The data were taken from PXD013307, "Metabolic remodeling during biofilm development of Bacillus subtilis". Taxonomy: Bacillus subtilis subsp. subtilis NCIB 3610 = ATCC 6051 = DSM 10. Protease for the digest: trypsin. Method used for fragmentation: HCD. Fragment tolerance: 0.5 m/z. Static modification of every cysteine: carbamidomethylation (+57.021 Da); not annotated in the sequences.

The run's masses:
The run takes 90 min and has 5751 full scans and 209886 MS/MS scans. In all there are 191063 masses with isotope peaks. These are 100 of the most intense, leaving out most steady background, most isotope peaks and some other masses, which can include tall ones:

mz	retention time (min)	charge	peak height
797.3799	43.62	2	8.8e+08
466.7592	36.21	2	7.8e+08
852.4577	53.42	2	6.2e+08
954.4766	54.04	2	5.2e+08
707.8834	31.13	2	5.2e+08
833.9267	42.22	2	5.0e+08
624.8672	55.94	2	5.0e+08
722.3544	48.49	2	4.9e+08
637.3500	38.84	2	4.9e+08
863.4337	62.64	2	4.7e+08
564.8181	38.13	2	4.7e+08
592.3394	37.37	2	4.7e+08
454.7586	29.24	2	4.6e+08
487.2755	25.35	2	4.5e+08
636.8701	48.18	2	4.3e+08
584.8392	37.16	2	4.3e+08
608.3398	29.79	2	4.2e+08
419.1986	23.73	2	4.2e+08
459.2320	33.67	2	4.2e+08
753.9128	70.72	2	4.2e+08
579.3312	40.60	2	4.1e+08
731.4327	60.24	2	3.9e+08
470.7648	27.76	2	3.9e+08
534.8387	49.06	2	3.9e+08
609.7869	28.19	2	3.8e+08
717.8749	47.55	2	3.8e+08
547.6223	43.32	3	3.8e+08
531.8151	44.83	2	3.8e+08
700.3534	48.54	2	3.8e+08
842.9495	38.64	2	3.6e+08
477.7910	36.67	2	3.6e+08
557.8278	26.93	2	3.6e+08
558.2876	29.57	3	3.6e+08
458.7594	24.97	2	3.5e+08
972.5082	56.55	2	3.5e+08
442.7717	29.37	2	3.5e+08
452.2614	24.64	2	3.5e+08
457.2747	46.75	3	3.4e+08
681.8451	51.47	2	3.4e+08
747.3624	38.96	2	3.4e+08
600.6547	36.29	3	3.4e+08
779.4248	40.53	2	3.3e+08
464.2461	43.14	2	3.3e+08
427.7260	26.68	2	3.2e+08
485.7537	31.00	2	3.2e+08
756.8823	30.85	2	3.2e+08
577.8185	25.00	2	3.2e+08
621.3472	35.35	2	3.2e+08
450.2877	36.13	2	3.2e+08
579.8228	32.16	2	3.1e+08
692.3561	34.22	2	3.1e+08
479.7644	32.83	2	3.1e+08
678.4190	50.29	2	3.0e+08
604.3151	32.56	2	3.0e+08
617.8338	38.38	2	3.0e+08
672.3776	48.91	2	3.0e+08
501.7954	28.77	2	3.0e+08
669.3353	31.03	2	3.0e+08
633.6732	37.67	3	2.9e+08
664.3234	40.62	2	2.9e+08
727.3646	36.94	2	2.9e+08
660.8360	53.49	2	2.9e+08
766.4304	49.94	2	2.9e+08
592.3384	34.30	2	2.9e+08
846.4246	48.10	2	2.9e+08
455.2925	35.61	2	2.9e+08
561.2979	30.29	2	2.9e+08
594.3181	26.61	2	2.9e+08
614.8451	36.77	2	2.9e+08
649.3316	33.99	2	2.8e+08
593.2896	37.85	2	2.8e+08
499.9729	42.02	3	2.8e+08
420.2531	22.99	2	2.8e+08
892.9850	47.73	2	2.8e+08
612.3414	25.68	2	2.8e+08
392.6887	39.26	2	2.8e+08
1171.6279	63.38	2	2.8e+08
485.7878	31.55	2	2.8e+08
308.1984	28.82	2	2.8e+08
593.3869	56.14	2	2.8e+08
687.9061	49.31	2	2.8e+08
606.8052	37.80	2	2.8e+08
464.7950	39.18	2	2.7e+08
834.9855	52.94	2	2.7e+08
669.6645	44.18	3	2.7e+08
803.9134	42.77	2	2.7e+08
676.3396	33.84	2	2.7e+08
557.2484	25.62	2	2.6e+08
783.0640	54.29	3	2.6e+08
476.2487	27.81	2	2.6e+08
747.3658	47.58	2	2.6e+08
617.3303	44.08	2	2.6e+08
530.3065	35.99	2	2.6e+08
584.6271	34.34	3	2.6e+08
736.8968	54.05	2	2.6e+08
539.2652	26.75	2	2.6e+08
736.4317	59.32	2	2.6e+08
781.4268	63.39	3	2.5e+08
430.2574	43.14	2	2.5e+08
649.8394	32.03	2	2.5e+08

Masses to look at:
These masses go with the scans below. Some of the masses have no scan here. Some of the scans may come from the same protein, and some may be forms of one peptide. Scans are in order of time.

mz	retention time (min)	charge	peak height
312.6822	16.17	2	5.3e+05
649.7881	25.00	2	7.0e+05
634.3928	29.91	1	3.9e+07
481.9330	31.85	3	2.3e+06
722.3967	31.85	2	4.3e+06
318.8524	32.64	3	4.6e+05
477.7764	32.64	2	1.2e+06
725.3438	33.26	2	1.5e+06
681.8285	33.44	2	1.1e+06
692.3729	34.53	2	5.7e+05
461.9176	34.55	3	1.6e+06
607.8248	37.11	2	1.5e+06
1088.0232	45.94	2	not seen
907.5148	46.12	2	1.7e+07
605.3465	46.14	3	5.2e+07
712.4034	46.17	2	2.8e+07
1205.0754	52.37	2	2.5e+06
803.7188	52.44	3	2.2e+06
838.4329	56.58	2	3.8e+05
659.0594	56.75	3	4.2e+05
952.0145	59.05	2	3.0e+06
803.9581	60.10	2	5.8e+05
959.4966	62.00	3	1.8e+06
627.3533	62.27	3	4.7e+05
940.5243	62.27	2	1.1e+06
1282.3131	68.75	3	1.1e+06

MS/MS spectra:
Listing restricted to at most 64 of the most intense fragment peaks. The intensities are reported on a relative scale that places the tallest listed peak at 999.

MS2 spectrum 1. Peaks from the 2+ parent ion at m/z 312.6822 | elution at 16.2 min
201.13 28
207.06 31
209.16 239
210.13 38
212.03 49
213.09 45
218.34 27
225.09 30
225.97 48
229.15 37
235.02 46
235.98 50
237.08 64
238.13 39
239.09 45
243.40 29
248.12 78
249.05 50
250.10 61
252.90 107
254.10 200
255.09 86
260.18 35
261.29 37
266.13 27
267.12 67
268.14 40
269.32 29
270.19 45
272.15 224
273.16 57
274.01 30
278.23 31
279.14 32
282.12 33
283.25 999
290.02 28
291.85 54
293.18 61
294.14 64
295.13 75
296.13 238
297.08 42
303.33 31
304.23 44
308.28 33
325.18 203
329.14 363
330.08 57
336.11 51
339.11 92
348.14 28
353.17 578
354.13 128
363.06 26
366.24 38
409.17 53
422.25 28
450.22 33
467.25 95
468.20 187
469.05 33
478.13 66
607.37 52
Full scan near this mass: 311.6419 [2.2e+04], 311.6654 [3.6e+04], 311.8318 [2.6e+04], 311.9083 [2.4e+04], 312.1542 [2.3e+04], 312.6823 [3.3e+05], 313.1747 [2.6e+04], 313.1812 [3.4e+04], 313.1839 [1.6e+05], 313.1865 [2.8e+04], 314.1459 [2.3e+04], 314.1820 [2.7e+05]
Leading candidate: none found

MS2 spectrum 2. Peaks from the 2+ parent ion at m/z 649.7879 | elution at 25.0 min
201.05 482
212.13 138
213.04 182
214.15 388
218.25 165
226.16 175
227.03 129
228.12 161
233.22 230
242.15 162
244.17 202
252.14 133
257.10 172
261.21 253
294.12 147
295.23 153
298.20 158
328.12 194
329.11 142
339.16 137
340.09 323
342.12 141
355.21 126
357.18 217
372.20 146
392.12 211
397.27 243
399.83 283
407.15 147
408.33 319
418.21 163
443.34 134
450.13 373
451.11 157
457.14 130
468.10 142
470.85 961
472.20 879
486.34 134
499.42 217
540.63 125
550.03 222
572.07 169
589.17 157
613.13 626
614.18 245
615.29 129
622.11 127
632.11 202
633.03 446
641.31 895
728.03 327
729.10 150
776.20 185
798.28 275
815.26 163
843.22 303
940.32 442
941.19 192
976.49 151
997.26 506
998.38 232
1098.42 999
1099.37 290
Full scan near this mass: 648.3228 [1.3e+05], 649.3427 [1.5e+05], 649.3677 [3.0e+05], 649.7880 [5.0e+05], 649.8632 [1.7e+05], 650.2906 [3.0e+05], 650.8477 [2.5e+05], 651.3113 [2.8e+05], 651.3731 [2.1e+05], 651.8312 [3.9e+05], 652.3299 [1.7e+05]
Leading candidate: TVTGPDDYGSMR (0.99)
From: UvrABC system protein C (uvrC, P14951)
Peak assignments:
b_2 201.05
y_4 450.13
y_4 13C 451.11
y_8 2+ 470.85
y_5 613.13
y_5 13C 614.18
y_6 728.03
y_6 13C 729.10
y_7 843.22
y_8 940.32
y_8 13C 941.19
y_9 997.26
y_9 13C 998.38
y_10 1098.42
y_10 13C 1099.37

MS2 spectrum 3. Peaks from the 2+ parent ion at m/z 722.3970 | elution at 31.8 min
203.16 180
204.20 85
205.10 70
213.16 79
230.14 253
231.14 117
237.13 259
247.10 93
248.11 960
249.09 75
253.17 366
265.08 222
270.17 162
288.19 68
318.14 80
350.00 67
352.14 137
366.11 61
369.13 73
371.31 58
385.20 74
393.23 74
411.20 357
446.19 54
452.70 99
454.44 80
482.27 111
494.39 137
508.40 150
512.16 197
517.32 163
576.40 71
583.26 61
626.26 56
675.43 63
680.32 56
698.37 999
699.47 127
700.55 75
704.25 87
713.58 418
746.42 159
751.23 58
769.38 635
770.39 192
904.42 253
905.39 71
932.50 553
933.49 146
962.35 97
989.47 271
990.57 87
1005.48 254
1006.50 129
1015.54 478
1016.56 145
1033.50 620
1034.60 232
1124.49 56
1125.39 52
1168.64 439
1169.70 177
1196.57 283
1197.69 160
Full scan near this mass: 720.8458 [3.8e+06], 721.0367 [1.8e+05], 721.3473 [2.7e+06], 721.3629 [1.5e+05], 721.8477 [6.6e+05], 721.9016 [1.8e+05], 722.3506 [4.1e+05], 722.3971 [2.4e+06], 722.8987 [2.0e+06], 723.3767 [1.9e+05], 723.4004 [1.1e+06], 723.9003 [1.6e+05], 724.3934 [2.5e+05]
Leading candidate: IRVITDAYTYTK (0.99)
From: Cell wall-binding protein YqgA (yqgA, P54484)
Peak assignments:
y_2-H2O 230.14
y_2 248.11
b_2-NH3 253.17
b_2 270.17
b_3-NH3 352.14
b_3 369.13
b_7 2+ 385.20
y_3-H2O 393.23
y_3 411.20
b_4 482.27
y_4 512.16
b_9 2+ 517.32
b_5 583.26
y_5 675.43
b_6-H2O 680.32
b_6 698.37
b_6 13C 699.47
parent-H2O 2+ 713.58
y_6 746.42
b_7 769.38
b_7 13C 770.39
b_8 932.50
b_8 13C 933.49
y_8 962.35
a_9 1005.48
b_9-H2O 1015.54
b_9-H2O 13C 1016.56
b_9 1033.50
b_9 13C 1034.60
b_10 1196.57
b_10 13C 1197.69

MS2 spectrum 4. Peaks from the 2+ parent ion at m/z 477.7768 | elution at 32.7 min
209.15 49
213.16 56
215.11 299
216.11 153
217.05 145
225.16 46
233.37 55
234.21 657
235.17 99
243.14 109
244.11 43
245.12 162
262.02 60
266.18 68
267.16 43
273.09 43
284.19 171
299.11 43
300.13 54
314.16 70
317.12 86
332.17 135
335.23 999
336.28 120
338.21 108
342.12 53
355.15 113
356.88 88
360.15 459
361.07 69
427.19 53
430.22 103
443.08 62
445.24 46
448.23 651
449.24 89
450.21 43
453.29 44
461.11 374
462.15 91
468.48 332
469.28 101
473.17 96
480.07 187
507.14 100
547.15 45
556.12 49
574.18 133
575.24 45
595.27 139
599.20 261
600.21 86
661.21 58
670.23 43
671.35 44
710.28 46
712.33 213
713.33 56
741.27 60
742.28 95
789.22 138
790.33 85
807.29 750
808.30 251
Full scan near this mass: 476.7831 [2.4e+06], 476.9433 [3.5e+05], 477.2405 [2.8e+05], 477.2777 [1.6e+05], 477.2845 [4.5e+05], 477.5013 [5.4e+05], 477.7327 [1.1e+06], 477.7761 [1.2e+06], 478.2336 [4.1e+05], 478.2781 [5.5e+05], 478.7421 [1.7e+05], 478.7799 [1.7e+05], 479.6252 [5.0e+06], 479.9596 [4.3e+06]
Leading candidate: ELLMLAHK (0.99)
From: UvrABC system protein C (uvrC, P14951)
Peak assignments:
a_2 215.11
b_2-H2O 225.16
b_2 243.14
y_2-H2O 266.18
y_2 284.19
y_5 2+ 300.13
b_3-H2O or y_3-NH3 338.21
y_3 355.15
y_6 2+ 356.88
y_5 599.20
b_6 671.35
y_6 712.33
y_6 13C 713.33

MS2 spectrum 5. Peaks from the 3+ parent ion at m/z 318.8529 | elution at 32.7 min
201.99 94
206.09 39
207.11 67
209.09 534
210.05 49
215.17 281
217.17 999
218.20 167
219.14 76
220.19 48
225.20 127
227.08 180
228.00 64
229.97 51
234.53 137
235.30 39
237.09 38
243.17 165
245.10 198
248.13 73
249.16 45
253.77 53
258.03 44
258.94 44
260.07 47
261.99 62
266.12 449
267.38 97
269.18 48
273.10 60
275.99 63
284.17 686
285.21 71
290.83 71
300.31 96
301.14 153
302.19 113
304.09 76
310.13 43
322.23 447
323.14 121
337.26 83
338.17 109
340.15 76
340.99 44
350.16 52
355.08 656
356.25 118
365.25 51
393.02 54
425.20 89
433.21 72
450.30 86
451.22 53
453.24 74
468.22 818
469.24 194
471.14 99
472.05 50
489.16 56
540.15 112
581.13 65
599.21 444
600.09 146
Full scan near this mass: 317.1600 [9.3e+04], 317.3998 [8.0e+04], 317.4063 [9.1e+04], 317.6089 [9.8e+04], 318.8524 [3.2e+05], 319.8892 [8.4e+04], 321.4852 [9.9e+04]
The same neutral mass as scan 4, at another charge and at about the same time. Shared peaks include scan 4's b_2, y_2, y_3, y_5 and y_5 2+.
Leading candidate: ELLMLAHK (0.99)
From: UvrABC system protein C (uvrC, P14951)
Peak assignments:
a_2 215.17
y_4 2+ 234.53
b_2 243.17
y_2-H2O 266.12
y_2 284.17
y_5 2+ 300.31
b_3-H2O or y_3-NH3 338.17
y_3 355.08
y_4 468.22
y_4 13C 469.24
y_5 599.21
y_5 13C 600.09

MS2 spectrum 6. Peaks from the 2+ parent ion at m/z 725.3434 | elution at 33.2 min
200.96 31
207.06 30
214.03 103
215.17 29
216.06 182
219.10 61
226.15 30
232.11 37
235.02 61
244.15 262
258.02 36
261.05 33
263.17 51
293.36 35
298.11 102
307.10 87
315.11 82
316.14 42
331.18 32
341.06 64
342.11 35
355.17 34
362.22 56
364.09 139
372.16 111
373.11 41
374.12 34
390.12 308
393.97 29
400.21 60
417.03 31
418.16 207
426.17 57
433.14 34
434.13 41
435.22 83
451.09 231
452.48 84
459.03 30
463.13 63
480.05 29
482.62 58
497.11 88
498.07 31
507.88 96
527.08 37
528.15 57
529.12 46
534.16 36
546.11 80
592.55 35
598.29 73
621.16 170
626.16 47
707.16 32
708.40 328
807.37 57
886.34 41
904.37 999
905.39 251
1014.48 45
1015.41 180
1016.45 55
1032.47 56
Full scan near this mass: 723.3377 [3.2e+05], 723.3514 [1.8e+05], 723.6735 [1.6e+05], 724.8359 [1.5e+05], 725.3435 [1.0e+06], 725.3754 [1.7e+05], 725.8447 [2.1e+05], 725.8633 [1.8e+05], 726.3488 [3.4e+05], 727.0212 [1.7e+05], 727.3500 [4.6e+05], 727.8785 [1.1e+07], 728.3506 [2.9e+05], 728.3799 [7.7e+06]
Leading candidate: SSGWQPVSGISGCK (0.99)
From: Cell wall-binding protein YqgA (yqgA, P54484)
Peak assignments:
b_3-H2O 214.03
b_3 232.11
y_2 307.10
y_3 364.09
a_4 390.12
b_4-H2O 400.21
b_4 418.16
y_4-H2O 433.14
y_4-NH3 434.13
y_4 451.09
y_10-H2O 2+ 507.88
b_5-H2O 528.15
b_5 546.11
y_6 621.16
b_6-NH3 626.16
y_7 708.40
y_8 807.37
y_9 904.37
y_9 13C 905.39
y_10-H2O 1014.48
y_10-NH3 1015.41
y_10-NH3 13C 1016.45
y_10 1032.47

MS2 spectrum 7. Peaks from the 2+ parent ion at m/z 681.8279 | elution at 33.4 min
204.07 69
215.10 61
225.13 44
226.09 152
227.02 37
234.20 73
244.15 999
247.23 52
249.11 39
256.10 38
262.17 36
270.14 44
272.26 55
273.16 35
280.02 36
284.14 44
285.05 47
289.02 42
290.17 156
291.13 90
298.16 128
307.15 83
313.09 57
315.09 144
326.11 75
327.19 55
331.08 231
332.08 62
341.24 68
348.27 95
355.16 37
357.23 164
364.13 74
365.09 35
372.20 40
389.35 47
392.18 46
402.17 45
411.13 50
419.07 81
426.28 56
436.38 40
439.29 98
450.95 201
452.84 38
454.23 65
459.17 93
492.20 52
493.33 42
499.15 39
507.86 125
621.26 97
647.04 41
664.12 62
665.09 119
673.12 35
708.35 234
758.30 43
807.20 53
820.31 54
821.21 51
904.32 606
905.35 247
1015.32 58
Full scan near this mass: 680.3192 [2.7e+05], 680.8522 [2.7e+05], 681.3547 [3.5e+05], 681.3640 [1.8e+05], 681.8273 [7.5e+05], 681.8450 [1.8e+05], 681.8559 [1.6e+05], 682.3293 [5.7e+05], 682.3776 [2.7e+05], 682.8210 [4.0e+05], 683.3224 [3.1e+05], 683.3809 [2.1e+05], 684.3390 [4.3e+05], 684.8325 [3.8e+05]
Against scan 6, the neutral mass is about 87.03 Da lighter. The peaks in common include scan 6's y_2, y_3, y_6, y_7 and y_9. Shifted by that mass: scan 6's b_4 to 331.08 (b_3 here), b_5 to 459.17 (b_4 here).
Leading candidate: SGWQPVSGISGCK (0.99)
From: Cell wall-binding protein YqgA (yqgA, P54484)
Peak assignments:
y_2-NH3 290.17
y_2 307.15
b_3-H2O 313.09
b_3 331.08
y_3 364.13
b_4 459.17
y_10-H2O 2+ 507.86
y_6 621.26
y_7 708.35
y_9 904.32
y_9 13C 905.35

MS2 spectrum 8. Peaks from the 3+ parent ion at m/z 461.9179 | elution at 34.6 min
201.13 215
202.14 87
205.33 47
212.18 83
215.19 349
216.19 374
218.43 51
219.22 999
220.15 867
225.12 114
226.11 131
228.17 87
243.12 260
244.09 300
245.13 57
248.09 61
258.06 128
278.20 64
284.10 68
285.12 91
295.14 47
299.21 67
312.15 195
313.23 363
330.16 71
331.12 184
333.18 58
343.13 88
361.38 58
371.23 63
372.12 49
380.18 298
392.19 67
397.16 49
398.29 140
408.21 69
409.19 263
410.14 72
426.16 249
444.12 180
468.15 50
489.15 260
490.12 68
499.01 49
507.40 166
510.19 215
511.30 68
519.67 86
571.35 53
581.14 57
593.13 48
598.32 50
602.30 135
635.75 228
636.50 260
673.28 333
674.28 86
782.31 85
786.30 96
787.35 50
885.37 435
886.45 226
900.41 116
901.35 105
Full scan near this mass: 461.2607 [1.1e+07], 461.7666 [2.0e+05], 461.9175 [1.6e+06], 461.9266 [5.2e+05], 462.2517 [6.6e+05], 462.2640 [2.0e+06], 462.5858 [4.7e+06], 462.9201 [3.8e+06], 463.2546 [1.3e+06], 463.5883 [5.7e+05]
Leading candidate: LGEALNIYTPHR (0.90)
From: UvrABC system protein C (uvrC, P14951)
Peak assignments:
y_2 312.15
a_4 343.13
b_4 371.23
y_3-NH3 392.19
y_3 409.19
y_3 13C 410.14
y_8 2+ 507.40
y_4 510.19
y_4 13C 511.30
b_6 598.32
y_11 2+ 635.75
y_5 673.28
y_5 13C 674.28
y_6 786.30
y_6 13C 787.35
y_7 900.41

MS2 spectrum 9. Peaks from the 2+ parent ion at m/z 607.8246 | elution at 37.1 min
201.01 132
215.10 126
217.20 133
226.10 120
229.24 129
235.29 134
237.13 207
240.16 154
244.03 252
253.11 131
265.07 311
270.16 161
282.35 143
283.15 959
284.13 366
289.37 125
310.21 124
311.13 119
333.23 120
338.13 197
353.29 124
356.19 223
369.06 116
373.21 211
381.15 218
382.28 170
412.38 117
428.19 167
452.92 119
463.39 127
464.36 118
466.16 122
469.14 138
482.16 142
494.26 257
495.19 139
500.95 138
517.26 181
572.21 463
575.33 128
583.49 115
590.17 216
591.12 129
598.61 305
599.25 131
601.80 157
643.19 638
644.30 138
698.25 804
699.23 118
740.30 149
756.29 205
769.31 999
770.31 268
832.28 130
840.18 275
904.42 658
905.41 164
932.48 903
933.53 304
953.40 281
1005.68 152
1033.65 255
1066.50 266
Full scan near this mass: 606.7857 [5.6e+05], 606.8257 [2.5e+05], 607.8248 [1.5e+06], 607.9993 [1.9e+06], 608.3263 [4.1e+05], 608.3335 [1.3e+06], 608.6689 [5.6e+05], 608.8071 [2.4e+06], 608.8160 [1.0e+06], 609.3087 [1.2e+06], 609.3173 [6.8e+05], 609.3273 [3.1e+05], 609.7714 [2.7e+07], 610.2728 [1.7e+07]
Compared with scan 3, the neutral mass is about 229.14 Da lighter. The peaks in common include that scan's b_2, b_3, b_4, b_5, b_6, b_7, b_8 and b_9. Moved by the same mass: that scan's y_4 to 283.15 (y_2 here), y_6 to 517.26 (y_4 here).
Leading candidate: IRVITDAYTY (0.99)
From: Cell wall-binding protein YqgA (yqgA, P54484)
Peak assignments:
b_2-NH3 253.11
b_2 270.16
y_2 283.15
b_3 369.06
y_3-H2O 428.19
b_4 482.16
y_4 517.26
b_5 583.49
parent-H2O 2+ 598.61
b_6 698.25
b_6 13C 699.23
b_7 769.31
b_7 13C 770.31
b_8 932.48
b_8 13C 933.53
b_9 1033.65

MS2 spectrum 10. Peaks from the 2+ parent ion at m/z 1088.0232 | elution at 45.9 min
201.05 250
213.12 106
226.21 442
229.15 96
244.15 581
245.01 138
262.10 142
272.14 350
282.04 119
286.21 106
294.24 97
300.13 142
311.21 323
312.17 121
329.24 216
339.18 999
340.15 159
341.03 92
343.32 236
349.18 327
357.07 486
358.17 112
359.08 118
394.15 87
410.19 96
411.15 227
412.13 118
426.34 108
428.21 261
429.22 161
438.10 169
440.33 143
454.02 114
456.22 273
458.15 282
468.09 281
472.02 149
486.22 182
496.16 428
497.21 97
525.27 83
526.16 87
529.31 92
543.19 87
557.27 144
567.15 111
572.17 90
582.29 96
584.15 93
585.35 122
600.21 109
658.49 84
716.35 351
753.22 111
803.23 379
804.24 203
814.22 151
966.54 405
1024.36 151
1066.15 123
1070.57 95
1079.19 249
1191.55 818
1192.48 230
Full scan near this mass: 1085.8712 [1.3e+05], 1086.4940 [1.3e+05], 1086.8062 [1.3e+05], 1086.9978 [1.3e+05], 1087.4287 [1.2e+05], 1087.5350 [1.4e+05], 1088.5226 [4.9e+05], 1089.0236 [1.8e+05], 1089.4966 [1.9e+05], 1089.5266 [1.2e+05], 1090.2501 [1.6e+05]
Leading candidate: GVSIVEGGDIGPQYSGYFSSR (0.99)
From: Cell wall-binding protein YqgA (yqgA, P54484)
Peak assignments:
b_3-H2O 226.21
b_3 244.15
y_2 262.10
a_4 329.24
b_4-H2O 339.18
y_3 349.18
b_4 357.07
b_4 13C 358.17
a_5 428.21
b_5 456.22
y_4 496.16
y_4 13C 497.21
a_6 557.27
b_6 585.35
y_6 716.35
y_7 803.23
y_7 13C 804.24
b_9 814.22
y_8 or y_18 2+ 966.54
parent-H2O 2+ 1079.19
y_10 1191.55
y_10 13C 1192.48

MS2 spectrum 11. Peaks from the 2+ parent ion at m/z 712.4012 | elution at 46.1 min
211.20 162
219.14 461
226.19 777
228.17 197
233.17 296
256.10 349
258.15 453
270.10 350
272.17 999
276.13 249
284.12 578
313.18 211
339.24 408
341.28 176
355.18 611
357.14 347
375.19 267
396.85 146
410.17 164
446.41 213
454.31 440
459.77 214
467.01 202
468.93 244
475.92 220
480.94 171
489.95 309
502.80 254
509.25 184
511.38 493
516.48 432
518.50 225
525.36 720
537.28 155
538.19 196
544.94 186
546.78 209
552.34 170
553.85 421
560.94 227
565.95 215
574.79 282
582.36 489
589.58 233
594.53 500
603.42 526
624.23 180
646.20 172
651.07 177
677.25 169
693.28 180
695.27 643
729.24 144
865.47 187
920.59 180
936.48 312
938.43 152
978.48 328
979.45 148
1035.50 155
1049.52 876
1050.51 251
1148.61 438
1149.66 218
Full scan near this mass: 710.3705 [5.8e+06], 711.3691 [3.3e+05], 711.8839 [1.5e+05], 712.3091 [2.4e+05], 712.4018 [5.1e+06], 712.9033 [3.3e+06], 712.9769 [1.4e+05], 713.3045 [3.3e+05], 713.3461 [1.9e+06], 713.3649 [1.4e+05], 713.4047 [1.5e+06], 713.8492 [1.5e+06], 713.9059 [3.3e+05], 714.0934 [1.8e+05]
Leading candidate: LPKPTGTPWAVGLS (0.99)
From: Cell wall-binding protein YqgA (yqgA, P54484)
Peak assignments:
b_2 211.20
y_2 219.14
y_3 276.13
b_3 339.24
y_4 375.19
b_8 2+ 396.85
b_9 2+ 489.95
a_5 509.25
b_10 2+ 525.36
b_5 537.28
b_11 2+ 574.79
b_12 2+ 603.42
b_7 695.27
y_7 729.24
b_9 978.48
b_9 13C 979.45
b_10 1049.52
b_10 13C 1050.51
b_11 1148.61
b_11 13C 1149.66

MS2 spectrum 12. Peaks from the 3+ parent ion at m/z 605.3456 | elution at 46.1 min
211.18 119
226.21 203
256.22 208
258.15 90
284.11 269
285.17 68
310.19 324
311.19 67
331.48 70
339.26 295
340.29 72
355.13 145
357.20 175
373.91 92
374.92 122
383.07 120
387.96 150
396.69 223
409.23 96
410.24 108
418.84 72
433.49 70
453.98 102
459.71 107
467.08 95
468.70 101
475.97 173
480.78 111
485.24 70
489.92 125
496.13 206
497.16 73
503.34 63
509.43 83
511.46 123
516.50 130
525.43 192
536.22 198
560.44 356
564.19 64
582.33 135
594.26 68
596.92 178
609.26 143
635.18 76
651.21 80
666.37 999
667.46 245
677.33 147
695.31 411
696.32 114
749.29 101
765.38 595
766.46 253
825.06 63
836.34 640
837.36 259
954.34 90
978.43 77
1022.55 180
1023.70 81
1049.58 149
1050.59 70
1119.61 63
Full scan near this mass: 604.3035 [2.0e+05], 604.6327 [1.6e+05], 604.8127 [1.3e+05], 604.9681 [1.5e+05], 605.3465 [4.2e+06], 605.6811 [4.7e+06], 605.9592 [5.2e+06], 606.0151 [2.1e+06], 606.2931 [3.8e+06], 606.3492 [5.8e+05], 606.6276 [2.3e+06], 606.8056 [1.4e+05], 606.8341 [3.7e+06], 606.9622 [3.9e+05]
Against scan 11, this peptide measures about 390.23 Da heavier. Recurring here: that scan's b_2, b_3, b_7, b_8 2+, b_9, b_9 2+, b_10 and b_10 2+. Moved by the same mass: that scan's y_2 to 609.26 (y_5 here), y_3 to 666.37 (y_6 here), y_4 to 765.38 (y_7 here), y_7 to 1119.61 (y_10 here).
Leading candidate: LPKPTGTPWAVGLSVYK (0.99)
From: Cell wall-binding protein YqgA (yqgA, P54484)
Peak assignments:
b_2 211.18
y_2 310.19
b_3 339.26
b_8-H2O 2+ 387.96
b_8 2+ 396.69
y_3 409.23
y_8 2+ 418.84
b_9-H2O 2+ 480.78
b_9 2+ 489.92
y_4 496.13
y_4 13C 497.16
b_10-H2O 2+ 516.50
b_10 2+ 525.43
y_10 2+ 560.44
b_6 594.26
y_5 609.26
y_6 666.37
y_6 13C 667.46
b_7-H2O 677.33
b_7 695.31
b_7 13C 696.32
y_7 765.38
y_7 13C 766.46
y_8 836.34
y_8 13C 837.36
b_9 978.43
y_9 1022.55
y_9 13C 1023.70
b_10 1049.58
b_10 13C 1050.59
y_10 1119.61

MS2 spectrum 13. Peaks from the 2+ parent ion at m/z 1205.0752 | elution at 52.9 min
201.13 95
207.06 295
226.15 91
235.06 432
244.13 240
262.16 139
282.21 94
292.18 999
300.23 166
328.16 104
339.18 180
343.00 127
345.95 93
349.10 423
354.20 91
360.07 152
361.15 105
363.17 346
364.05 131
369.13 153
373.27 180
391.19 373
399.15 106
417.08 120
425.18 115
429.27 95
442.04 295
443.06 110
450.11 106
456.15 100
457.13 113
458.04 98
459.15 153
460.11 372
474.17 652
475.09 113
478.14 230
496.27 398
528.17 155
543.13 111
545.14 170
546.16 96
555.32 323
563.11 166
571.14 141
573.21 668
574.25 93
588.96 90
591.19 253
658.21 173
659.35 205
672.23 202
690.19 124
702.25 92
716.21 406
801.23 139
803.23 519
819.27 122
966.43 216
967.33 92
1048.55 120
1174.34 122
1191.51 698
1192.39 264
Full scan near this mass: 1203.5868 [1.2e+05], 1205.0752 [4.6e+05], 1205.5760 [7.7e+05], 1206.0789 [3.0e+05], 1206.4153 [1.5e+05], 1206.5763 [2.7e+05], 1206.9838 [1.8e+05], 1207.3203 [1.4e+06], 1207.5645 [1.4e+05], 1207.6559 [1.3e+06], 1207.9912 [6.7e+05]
Compared with scan 10, the neutral mass is about 234.10 Da heavier. Recurring here: that scan's y_2, y_3, y_4, y_6, y_7 and y_10. Shifted by that mass: that scan's b_3 to 478.14 (b_5 here), b_4 to 591.19 (b_6 here), b_5 to 690.19 (b_7 here), b_6 to 819.27 (b_8 here), b_9 to 1048.55 (b_11 here).
Leading candidate: SFGVSIVEGGDIGPQYSGYFSSR (0.99)
From: Cell wall-binding protein YqgA (yqgA, P54484)
Peak assignments:
a_2 207.06
b_2 235.06
y_2-H2O 244.13
y_2 262.16
b_3 292.18
y_3 349.10
a_4 363.17
b_4-H2O 373.27
b_4 391.19
a_5 450.11
b_5-H2O 460.11
b_5 478.14
y_4 496.27
b_6-H2O 573.21
b_6-H2O 13C 574.25
b_6 591.19
y_5 659.35
b_7-H2O or y_12-H2O 2+ 672.23
b_7 690.19
y_6 716.21
b_8-H2O 801.23
y_7 803.23
b_8 819.27
y_8 966.43
y_8 13C 967.33
b_11 1048.55
y_10 1191.51
y_10 13C 1192.39

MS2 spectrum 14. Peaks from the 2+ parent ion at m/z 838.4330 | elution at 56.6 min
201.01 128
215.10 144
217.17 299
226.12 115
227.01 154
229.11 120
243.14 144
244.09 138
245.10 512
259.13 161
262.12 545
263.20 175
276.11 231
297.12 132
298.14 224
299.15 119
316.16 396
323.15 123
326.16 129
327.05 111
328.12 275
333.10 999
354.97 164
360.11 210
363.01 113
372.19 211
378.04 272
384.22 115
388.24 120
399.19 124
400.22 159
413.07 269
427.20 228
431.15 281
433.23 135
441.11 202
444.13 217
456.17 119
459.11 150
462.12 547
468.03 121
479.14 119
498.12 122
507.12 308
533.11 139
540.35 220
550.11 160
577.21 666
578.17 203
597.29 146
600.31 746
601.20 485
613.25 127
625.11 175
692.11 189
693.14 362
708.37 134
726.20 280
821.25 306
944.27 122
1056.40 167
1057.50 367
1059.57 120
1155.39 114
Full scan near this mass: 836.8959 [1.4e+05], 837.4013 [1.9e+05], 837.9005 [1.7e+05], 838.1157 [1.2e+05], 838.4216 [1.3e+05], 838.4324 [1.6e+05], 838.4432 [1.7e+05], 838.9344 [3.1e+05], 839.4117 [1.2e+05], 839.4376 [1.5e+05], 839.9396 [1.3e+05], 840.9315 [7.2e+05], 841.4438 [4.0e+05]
Leading candidate: SAFQSVLDDIPGIGEK (0.90)
From: UvrABC system protein C (uvrC, P14951)
Peak assignments:
y_2-NH3 259.13
y_2 276.11
y_3-NH3 316.16
y_3 333.10
y_6 600.31
y_10 1056.40
b_11-H2O or y_11 1155.39

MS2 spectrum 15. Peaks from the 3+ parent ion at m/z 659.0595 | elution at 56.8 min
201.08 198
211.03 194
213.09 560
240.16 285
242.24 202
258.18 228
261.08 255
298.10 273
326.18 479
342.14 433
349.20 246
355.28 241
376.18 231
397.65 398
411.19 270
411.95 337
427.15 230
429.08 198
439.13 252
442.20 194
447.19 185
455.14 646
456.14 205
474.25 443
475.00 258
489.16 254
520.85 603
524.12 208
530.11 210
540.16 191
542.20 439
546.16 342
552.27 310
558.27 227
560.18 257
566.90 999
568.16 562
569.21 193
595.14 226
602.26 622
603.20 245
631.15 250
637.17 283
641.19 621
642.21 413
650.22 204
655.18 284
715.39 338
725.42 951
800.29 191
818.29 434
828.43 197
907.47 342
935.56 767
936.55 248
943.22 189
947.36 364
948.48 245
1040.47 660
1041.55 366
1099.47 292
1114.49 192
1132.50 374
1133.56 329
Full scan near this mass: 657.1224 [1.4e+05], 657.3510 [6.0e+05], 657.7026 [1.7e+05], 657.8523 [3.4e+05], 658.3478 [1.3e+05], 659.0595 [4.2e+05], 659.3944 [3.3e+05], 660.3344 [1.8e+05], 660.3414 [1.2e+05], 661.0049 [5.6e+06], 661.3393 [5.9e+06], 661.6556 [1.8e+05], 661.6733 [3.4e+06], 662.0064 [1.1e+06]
Leading candidate: VLRENLPLPDLIIIDGGK (0.99)
From: UvrABC system protein C (uvrC, P14951)
Peak assignments:
b_2 213.09
y_3 261.08
y_4 376.18
b_7 2+ 411.95
y_5 489.16
y_10 2+ 520.85
y_6 602.26
y_6 13C 603.20
b_11 2+ 631.15
y_7 715.39
b_6 725.42
y_8 828.43
b_8 935.56
b_8 13C 936.55
y_10 1040.47
y_10 13C 1041.55

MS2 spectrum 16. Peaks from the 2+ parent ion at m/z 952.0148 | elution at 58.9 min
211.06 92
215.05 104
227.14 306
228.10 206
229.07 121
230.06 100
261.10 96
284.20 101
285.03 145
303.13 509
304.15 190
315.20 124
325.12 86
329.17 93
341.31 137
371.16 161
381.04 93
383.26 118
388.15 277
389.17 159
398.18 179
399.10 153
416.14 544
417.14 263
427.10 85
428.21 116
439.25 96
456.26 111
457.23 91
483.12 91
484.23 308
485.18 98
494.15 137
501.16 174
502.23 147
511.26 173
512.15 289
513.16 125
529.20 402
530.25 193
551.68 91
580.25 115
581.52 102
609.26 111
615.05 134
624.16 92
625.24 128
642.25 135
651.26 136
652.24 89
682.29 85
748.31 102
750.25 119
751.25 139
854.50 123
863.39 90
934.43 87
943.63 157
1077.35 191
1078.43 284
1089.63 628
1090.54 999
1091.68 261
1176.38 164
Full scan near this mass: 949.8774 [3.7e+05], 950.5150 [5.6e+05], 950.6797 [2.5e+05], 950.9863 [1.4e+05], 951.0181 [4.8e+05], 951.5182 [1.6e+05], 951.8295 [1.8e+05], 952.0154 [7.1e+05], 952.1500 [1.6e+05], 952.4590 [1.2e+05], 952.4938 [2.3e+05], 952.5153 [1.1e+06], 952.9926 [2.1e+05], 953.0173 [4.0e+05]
Leading candidate: TSNLLIGDPLEVAYLER (0.99)
From: UvrABC system protein C (uvrC, P14951)
Peak assignments:
b_3-H2O 285.03
b_3 303.13
a_4 388.15
b_4-H2O 398.18
b_4 416.14
b_5-H2O 511.26
b_5-NH3 512.15
b_5-NH3 13C 513.16
b_5 529.20
b_5 13C 530.25
y_4 580.25
b_6-NH3 625.24
b_6 642.25
y_5 651.26
b_7-NH3 682.29
y_6 750.25
y_9 1089.63

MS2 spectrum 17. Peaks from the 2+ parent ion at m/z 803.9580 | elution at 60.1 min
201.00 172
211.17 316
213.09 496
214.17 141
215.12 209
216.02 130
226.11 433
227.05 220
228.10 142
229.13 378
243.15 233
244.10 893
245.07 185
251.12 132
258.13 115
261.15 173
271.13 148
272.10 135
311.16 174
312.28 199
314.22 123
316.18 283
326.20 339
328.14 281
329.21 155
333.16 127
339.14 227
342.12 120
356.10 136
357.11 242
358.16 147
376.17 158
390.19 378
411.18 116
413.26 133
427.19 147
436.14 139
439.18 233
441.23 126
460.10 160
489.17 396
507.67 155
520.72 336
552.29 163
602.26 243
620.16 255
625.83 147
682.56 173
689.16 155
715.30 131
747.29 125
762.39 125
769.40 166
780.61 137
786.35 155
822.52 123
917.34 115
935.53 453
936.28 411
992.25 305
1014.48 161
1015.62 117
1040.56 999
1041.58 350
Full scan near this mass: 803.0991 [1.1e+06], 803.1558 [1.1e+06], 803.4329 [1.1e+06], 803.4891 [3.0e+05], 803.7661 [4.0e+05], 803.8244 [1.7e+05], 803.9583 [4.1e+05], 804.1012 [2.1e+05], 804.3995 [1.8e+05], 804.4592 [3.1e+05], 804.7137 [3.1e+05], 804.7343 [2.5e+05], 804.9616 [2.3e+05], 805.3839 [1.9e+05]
Compared with scan 15, this peptide measures about 368.26 Da lighter. Shared peaks include scan 15's y_3, y_4, y_5, y_6, y_7, y_10 and y_10 2+. Shifted by that mass: scan 15's b_6 to 357.11 (b_3 here).
Leading candidate: ENLPLPDLIIIDGGK (0.99)
From: UvrABC system protein C (uvrC, P14951)
Peak assignments:
b_2-H2O 226.11
y_3-H2O 243.15
b_2 244.10
y_3 261.15
b_3-H2O 339.14
b_3 357.11
y_4 376.17
b_4-H2O 436.14
y_5 489.17
y_10 2+ 520.72
y_6 602.26
y_12 2+ 625.83
y_13 2+ 682.56
y_7 715.30
b_7-NH3 762.39
y_10 1040.56
y_10 13C 1041.58

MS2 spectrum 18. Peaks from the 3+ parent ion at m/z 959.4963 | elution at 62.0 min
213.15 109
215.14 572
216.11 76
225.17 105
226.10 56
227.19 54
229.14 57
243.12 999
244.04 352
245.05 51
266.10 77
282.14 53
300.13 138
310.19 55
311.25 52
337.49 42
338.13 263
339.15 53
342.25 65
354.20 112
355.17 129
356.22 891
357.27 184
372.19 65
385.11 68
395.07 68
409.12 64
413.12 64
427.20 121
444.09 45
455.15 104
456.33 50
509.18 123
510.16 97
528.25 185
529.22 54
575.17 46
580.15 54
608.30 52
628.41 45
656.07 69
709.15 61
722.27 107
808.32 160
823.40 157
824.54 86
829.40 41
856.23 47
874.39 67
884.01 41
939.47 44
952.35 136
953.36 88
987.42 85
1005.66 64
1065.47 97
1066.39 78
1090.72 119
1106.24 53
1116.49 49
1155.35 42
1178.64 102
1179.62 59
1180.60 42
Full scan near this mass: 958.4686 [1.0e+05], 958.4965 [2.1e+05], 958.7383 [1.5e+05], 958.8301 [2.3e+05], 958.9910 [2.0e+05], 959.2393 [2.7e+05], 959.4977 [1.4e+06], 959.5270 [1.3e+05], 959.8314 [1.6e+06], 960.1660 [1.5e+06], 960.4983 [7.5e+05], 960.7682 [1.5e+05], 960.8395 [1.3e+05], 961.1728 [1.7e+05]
Leading candidate: EILVPDSIDQSMIEQLLETNVHQPK (0.99)
From: UvrABC system protein C (uvrC, P14951)
Peak assignments:
a_2 215.14
b_2 243.12
y_2 244.04
b_3-H2O 338.13
y_3-H2O 354.20
y_3-NH3 355.17
b_3 356.22
b_3 13C 357.27
y_3 372.19
a_4 427.20
b_4 455.15
y_4 509.18
y_5 608.30
y_6 722.27
y_21 3+ 808.32
y_7 823.40
y_7 13C 824.54
y_15 2+ 884.01
y_8 952.35
y_8 13C 953.36
y_9 1065.47
y_9 13C 1066.39
y_10 1178.64
y_10 13C 1179.62

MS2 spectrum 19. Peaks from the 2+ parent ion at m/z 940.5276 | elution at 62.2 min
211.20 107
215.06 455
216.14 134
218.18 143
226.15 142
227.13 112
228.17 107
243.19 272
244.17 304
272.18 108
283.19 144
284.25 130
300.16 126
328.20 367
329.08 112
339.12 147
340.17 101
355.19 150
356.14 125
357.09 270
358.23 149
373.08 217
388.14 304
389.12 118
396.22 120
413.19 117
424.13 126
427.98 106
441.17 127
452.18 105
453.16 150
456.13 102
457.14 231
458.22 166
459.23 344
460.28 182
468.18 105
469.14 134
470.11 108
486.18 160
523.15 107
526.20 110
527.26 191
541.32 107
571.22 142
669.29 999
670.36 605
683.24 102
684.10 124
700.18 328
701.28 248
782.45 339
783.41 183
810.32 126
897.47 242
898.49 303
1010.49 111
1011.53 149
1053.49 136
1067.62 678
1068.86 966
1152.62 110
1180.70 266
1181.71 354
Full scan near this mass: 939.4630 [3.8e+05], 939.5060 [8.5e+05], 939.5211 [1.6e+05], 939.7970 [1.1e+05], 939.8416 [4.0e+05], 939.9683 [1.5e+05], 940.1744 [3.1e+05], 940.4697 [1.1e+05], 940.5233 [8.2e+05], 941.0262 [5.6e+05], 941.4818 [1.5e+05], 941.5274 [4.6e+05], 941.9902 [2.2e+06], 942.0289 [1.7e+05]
Leading candidate: DVIENELGLDIPIAGLAK (0.99)
From: UvrABC system protein C (uvrC, P14951)
Peak assignments:
b_2 215.06
y_2 218.18
a_3 300.16
b_3 328.20
y_4 388.14
b_4 457.14
y_5 459.23
b_5 571.22
y_7 669.29
b_6-NH3 683.24
b_6 700.18
y_8 782.45
y_8 13C 783.41
y_9 897.47
y_10 1010.49
y_11 1067.62
y_12 1180.70

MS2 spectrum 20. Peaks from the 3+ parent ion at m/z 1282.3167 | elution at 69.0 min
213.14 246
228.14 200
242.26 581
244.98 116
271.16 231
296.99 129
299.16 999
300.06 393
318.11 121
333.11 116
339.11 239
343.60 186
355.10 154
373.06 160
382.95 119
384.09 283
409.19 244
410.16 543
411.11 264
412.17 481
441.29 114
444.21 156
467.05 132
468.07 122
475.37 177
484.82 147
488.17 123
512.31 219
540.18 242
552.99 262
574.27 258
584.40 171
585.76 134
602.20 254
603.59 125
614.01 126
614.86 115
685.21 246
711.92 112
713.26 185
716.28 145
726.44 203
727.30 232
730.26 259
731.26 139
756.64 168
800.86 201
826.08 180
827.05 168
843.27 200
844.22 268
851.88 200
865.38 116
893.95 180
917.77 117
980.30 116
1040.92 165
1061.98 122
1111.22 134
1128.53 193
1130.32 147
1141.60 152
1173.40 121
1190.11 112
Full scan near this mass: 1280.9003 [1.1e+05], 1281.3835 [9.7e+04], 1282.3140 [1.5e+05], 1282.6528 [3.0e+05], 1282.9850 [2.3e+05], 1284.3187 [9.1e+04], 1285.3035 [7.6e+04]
Leading candidate: not identified

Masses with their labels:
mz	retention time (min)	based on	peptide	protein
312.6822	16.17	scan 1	unknown	-
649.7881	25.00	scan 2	TVTGPDDYGSMR	uvrC
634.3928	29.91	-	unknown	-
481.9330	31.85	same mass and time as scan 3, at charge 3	IRVITDAYTYTK	yqgA
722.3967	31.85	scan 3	IRVITDAYTYTK	yqgA
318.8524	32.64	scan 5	ELLMLAHK	uvrC
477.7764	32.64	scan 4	ELLMLAHK	uvrC
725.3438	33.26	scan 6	SSGWQPVSGISGCK	yqgA
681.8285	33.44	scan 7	SGWQPVSGISGCK	yqgA
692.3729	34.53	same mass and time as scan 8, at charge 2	LGEALNIYTPHR	uvrC
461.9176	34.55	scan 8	LGEALNIYTPHR	uvrC
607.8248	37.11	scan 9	IRVITDAYTY	yqgA
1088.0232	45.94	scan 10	GVSIVEGGDIGPQYSGYFSSR	yqgA
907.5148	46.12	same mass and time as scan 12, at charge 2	LPKPTGTPWAVGLSVYK	yqgA
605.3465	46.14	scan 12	LPKPTGTPWAVGLSVYK	yqgA
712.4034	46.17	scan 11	LPKPTGTPWAVGLS	yqgA
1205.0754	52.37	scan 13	SFGVSIVEGGDIGPQYSGYFSSR	yqgA
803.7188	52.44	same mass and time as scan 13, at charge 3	SFGVSIVEGGDIGPQYSGYFSSR	yqgA
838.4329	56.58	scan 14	SAFQSVLDDIPGIGEK	uvrC
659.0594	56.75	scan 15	VLRENLPLPDLIIIDGGK	uvrC
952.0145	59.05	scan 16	TSNLLIGDPLEVAYLER	uvrC
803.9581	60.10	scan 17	ENLPLPDLIIIDGGK	uvrC
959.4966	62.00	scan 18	EILVPDSIDQSMIEQLLETNVHQPK	uvrC
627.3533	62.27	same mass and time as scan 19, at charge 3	DVIENELGLDIPIAGLAK	uvrC
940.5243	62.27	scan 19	DVIENELGLDIPIAGLAK	uvrC
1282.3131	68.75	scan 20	unknown	-

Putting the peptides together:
- Scans 2, 4, 5, 8, 14, 15, 16, 17, 18 and 19: 9 peptides of UvrABC system protein C (uvrC, P14951). These scans cover residues 305-329, 335-342, 369-380, 418-429, 439-456, 464-481, 487-503 and 533-548 of its 590 residues.
- Scans 3, 6, 7, 9, 10, 11, 12 and 13: 8 peptides of Cell wall-binding protein YqgA (yqgA, P54484). These scans cover residues 30-55, 77-99 and 110-126 of its 142 residues.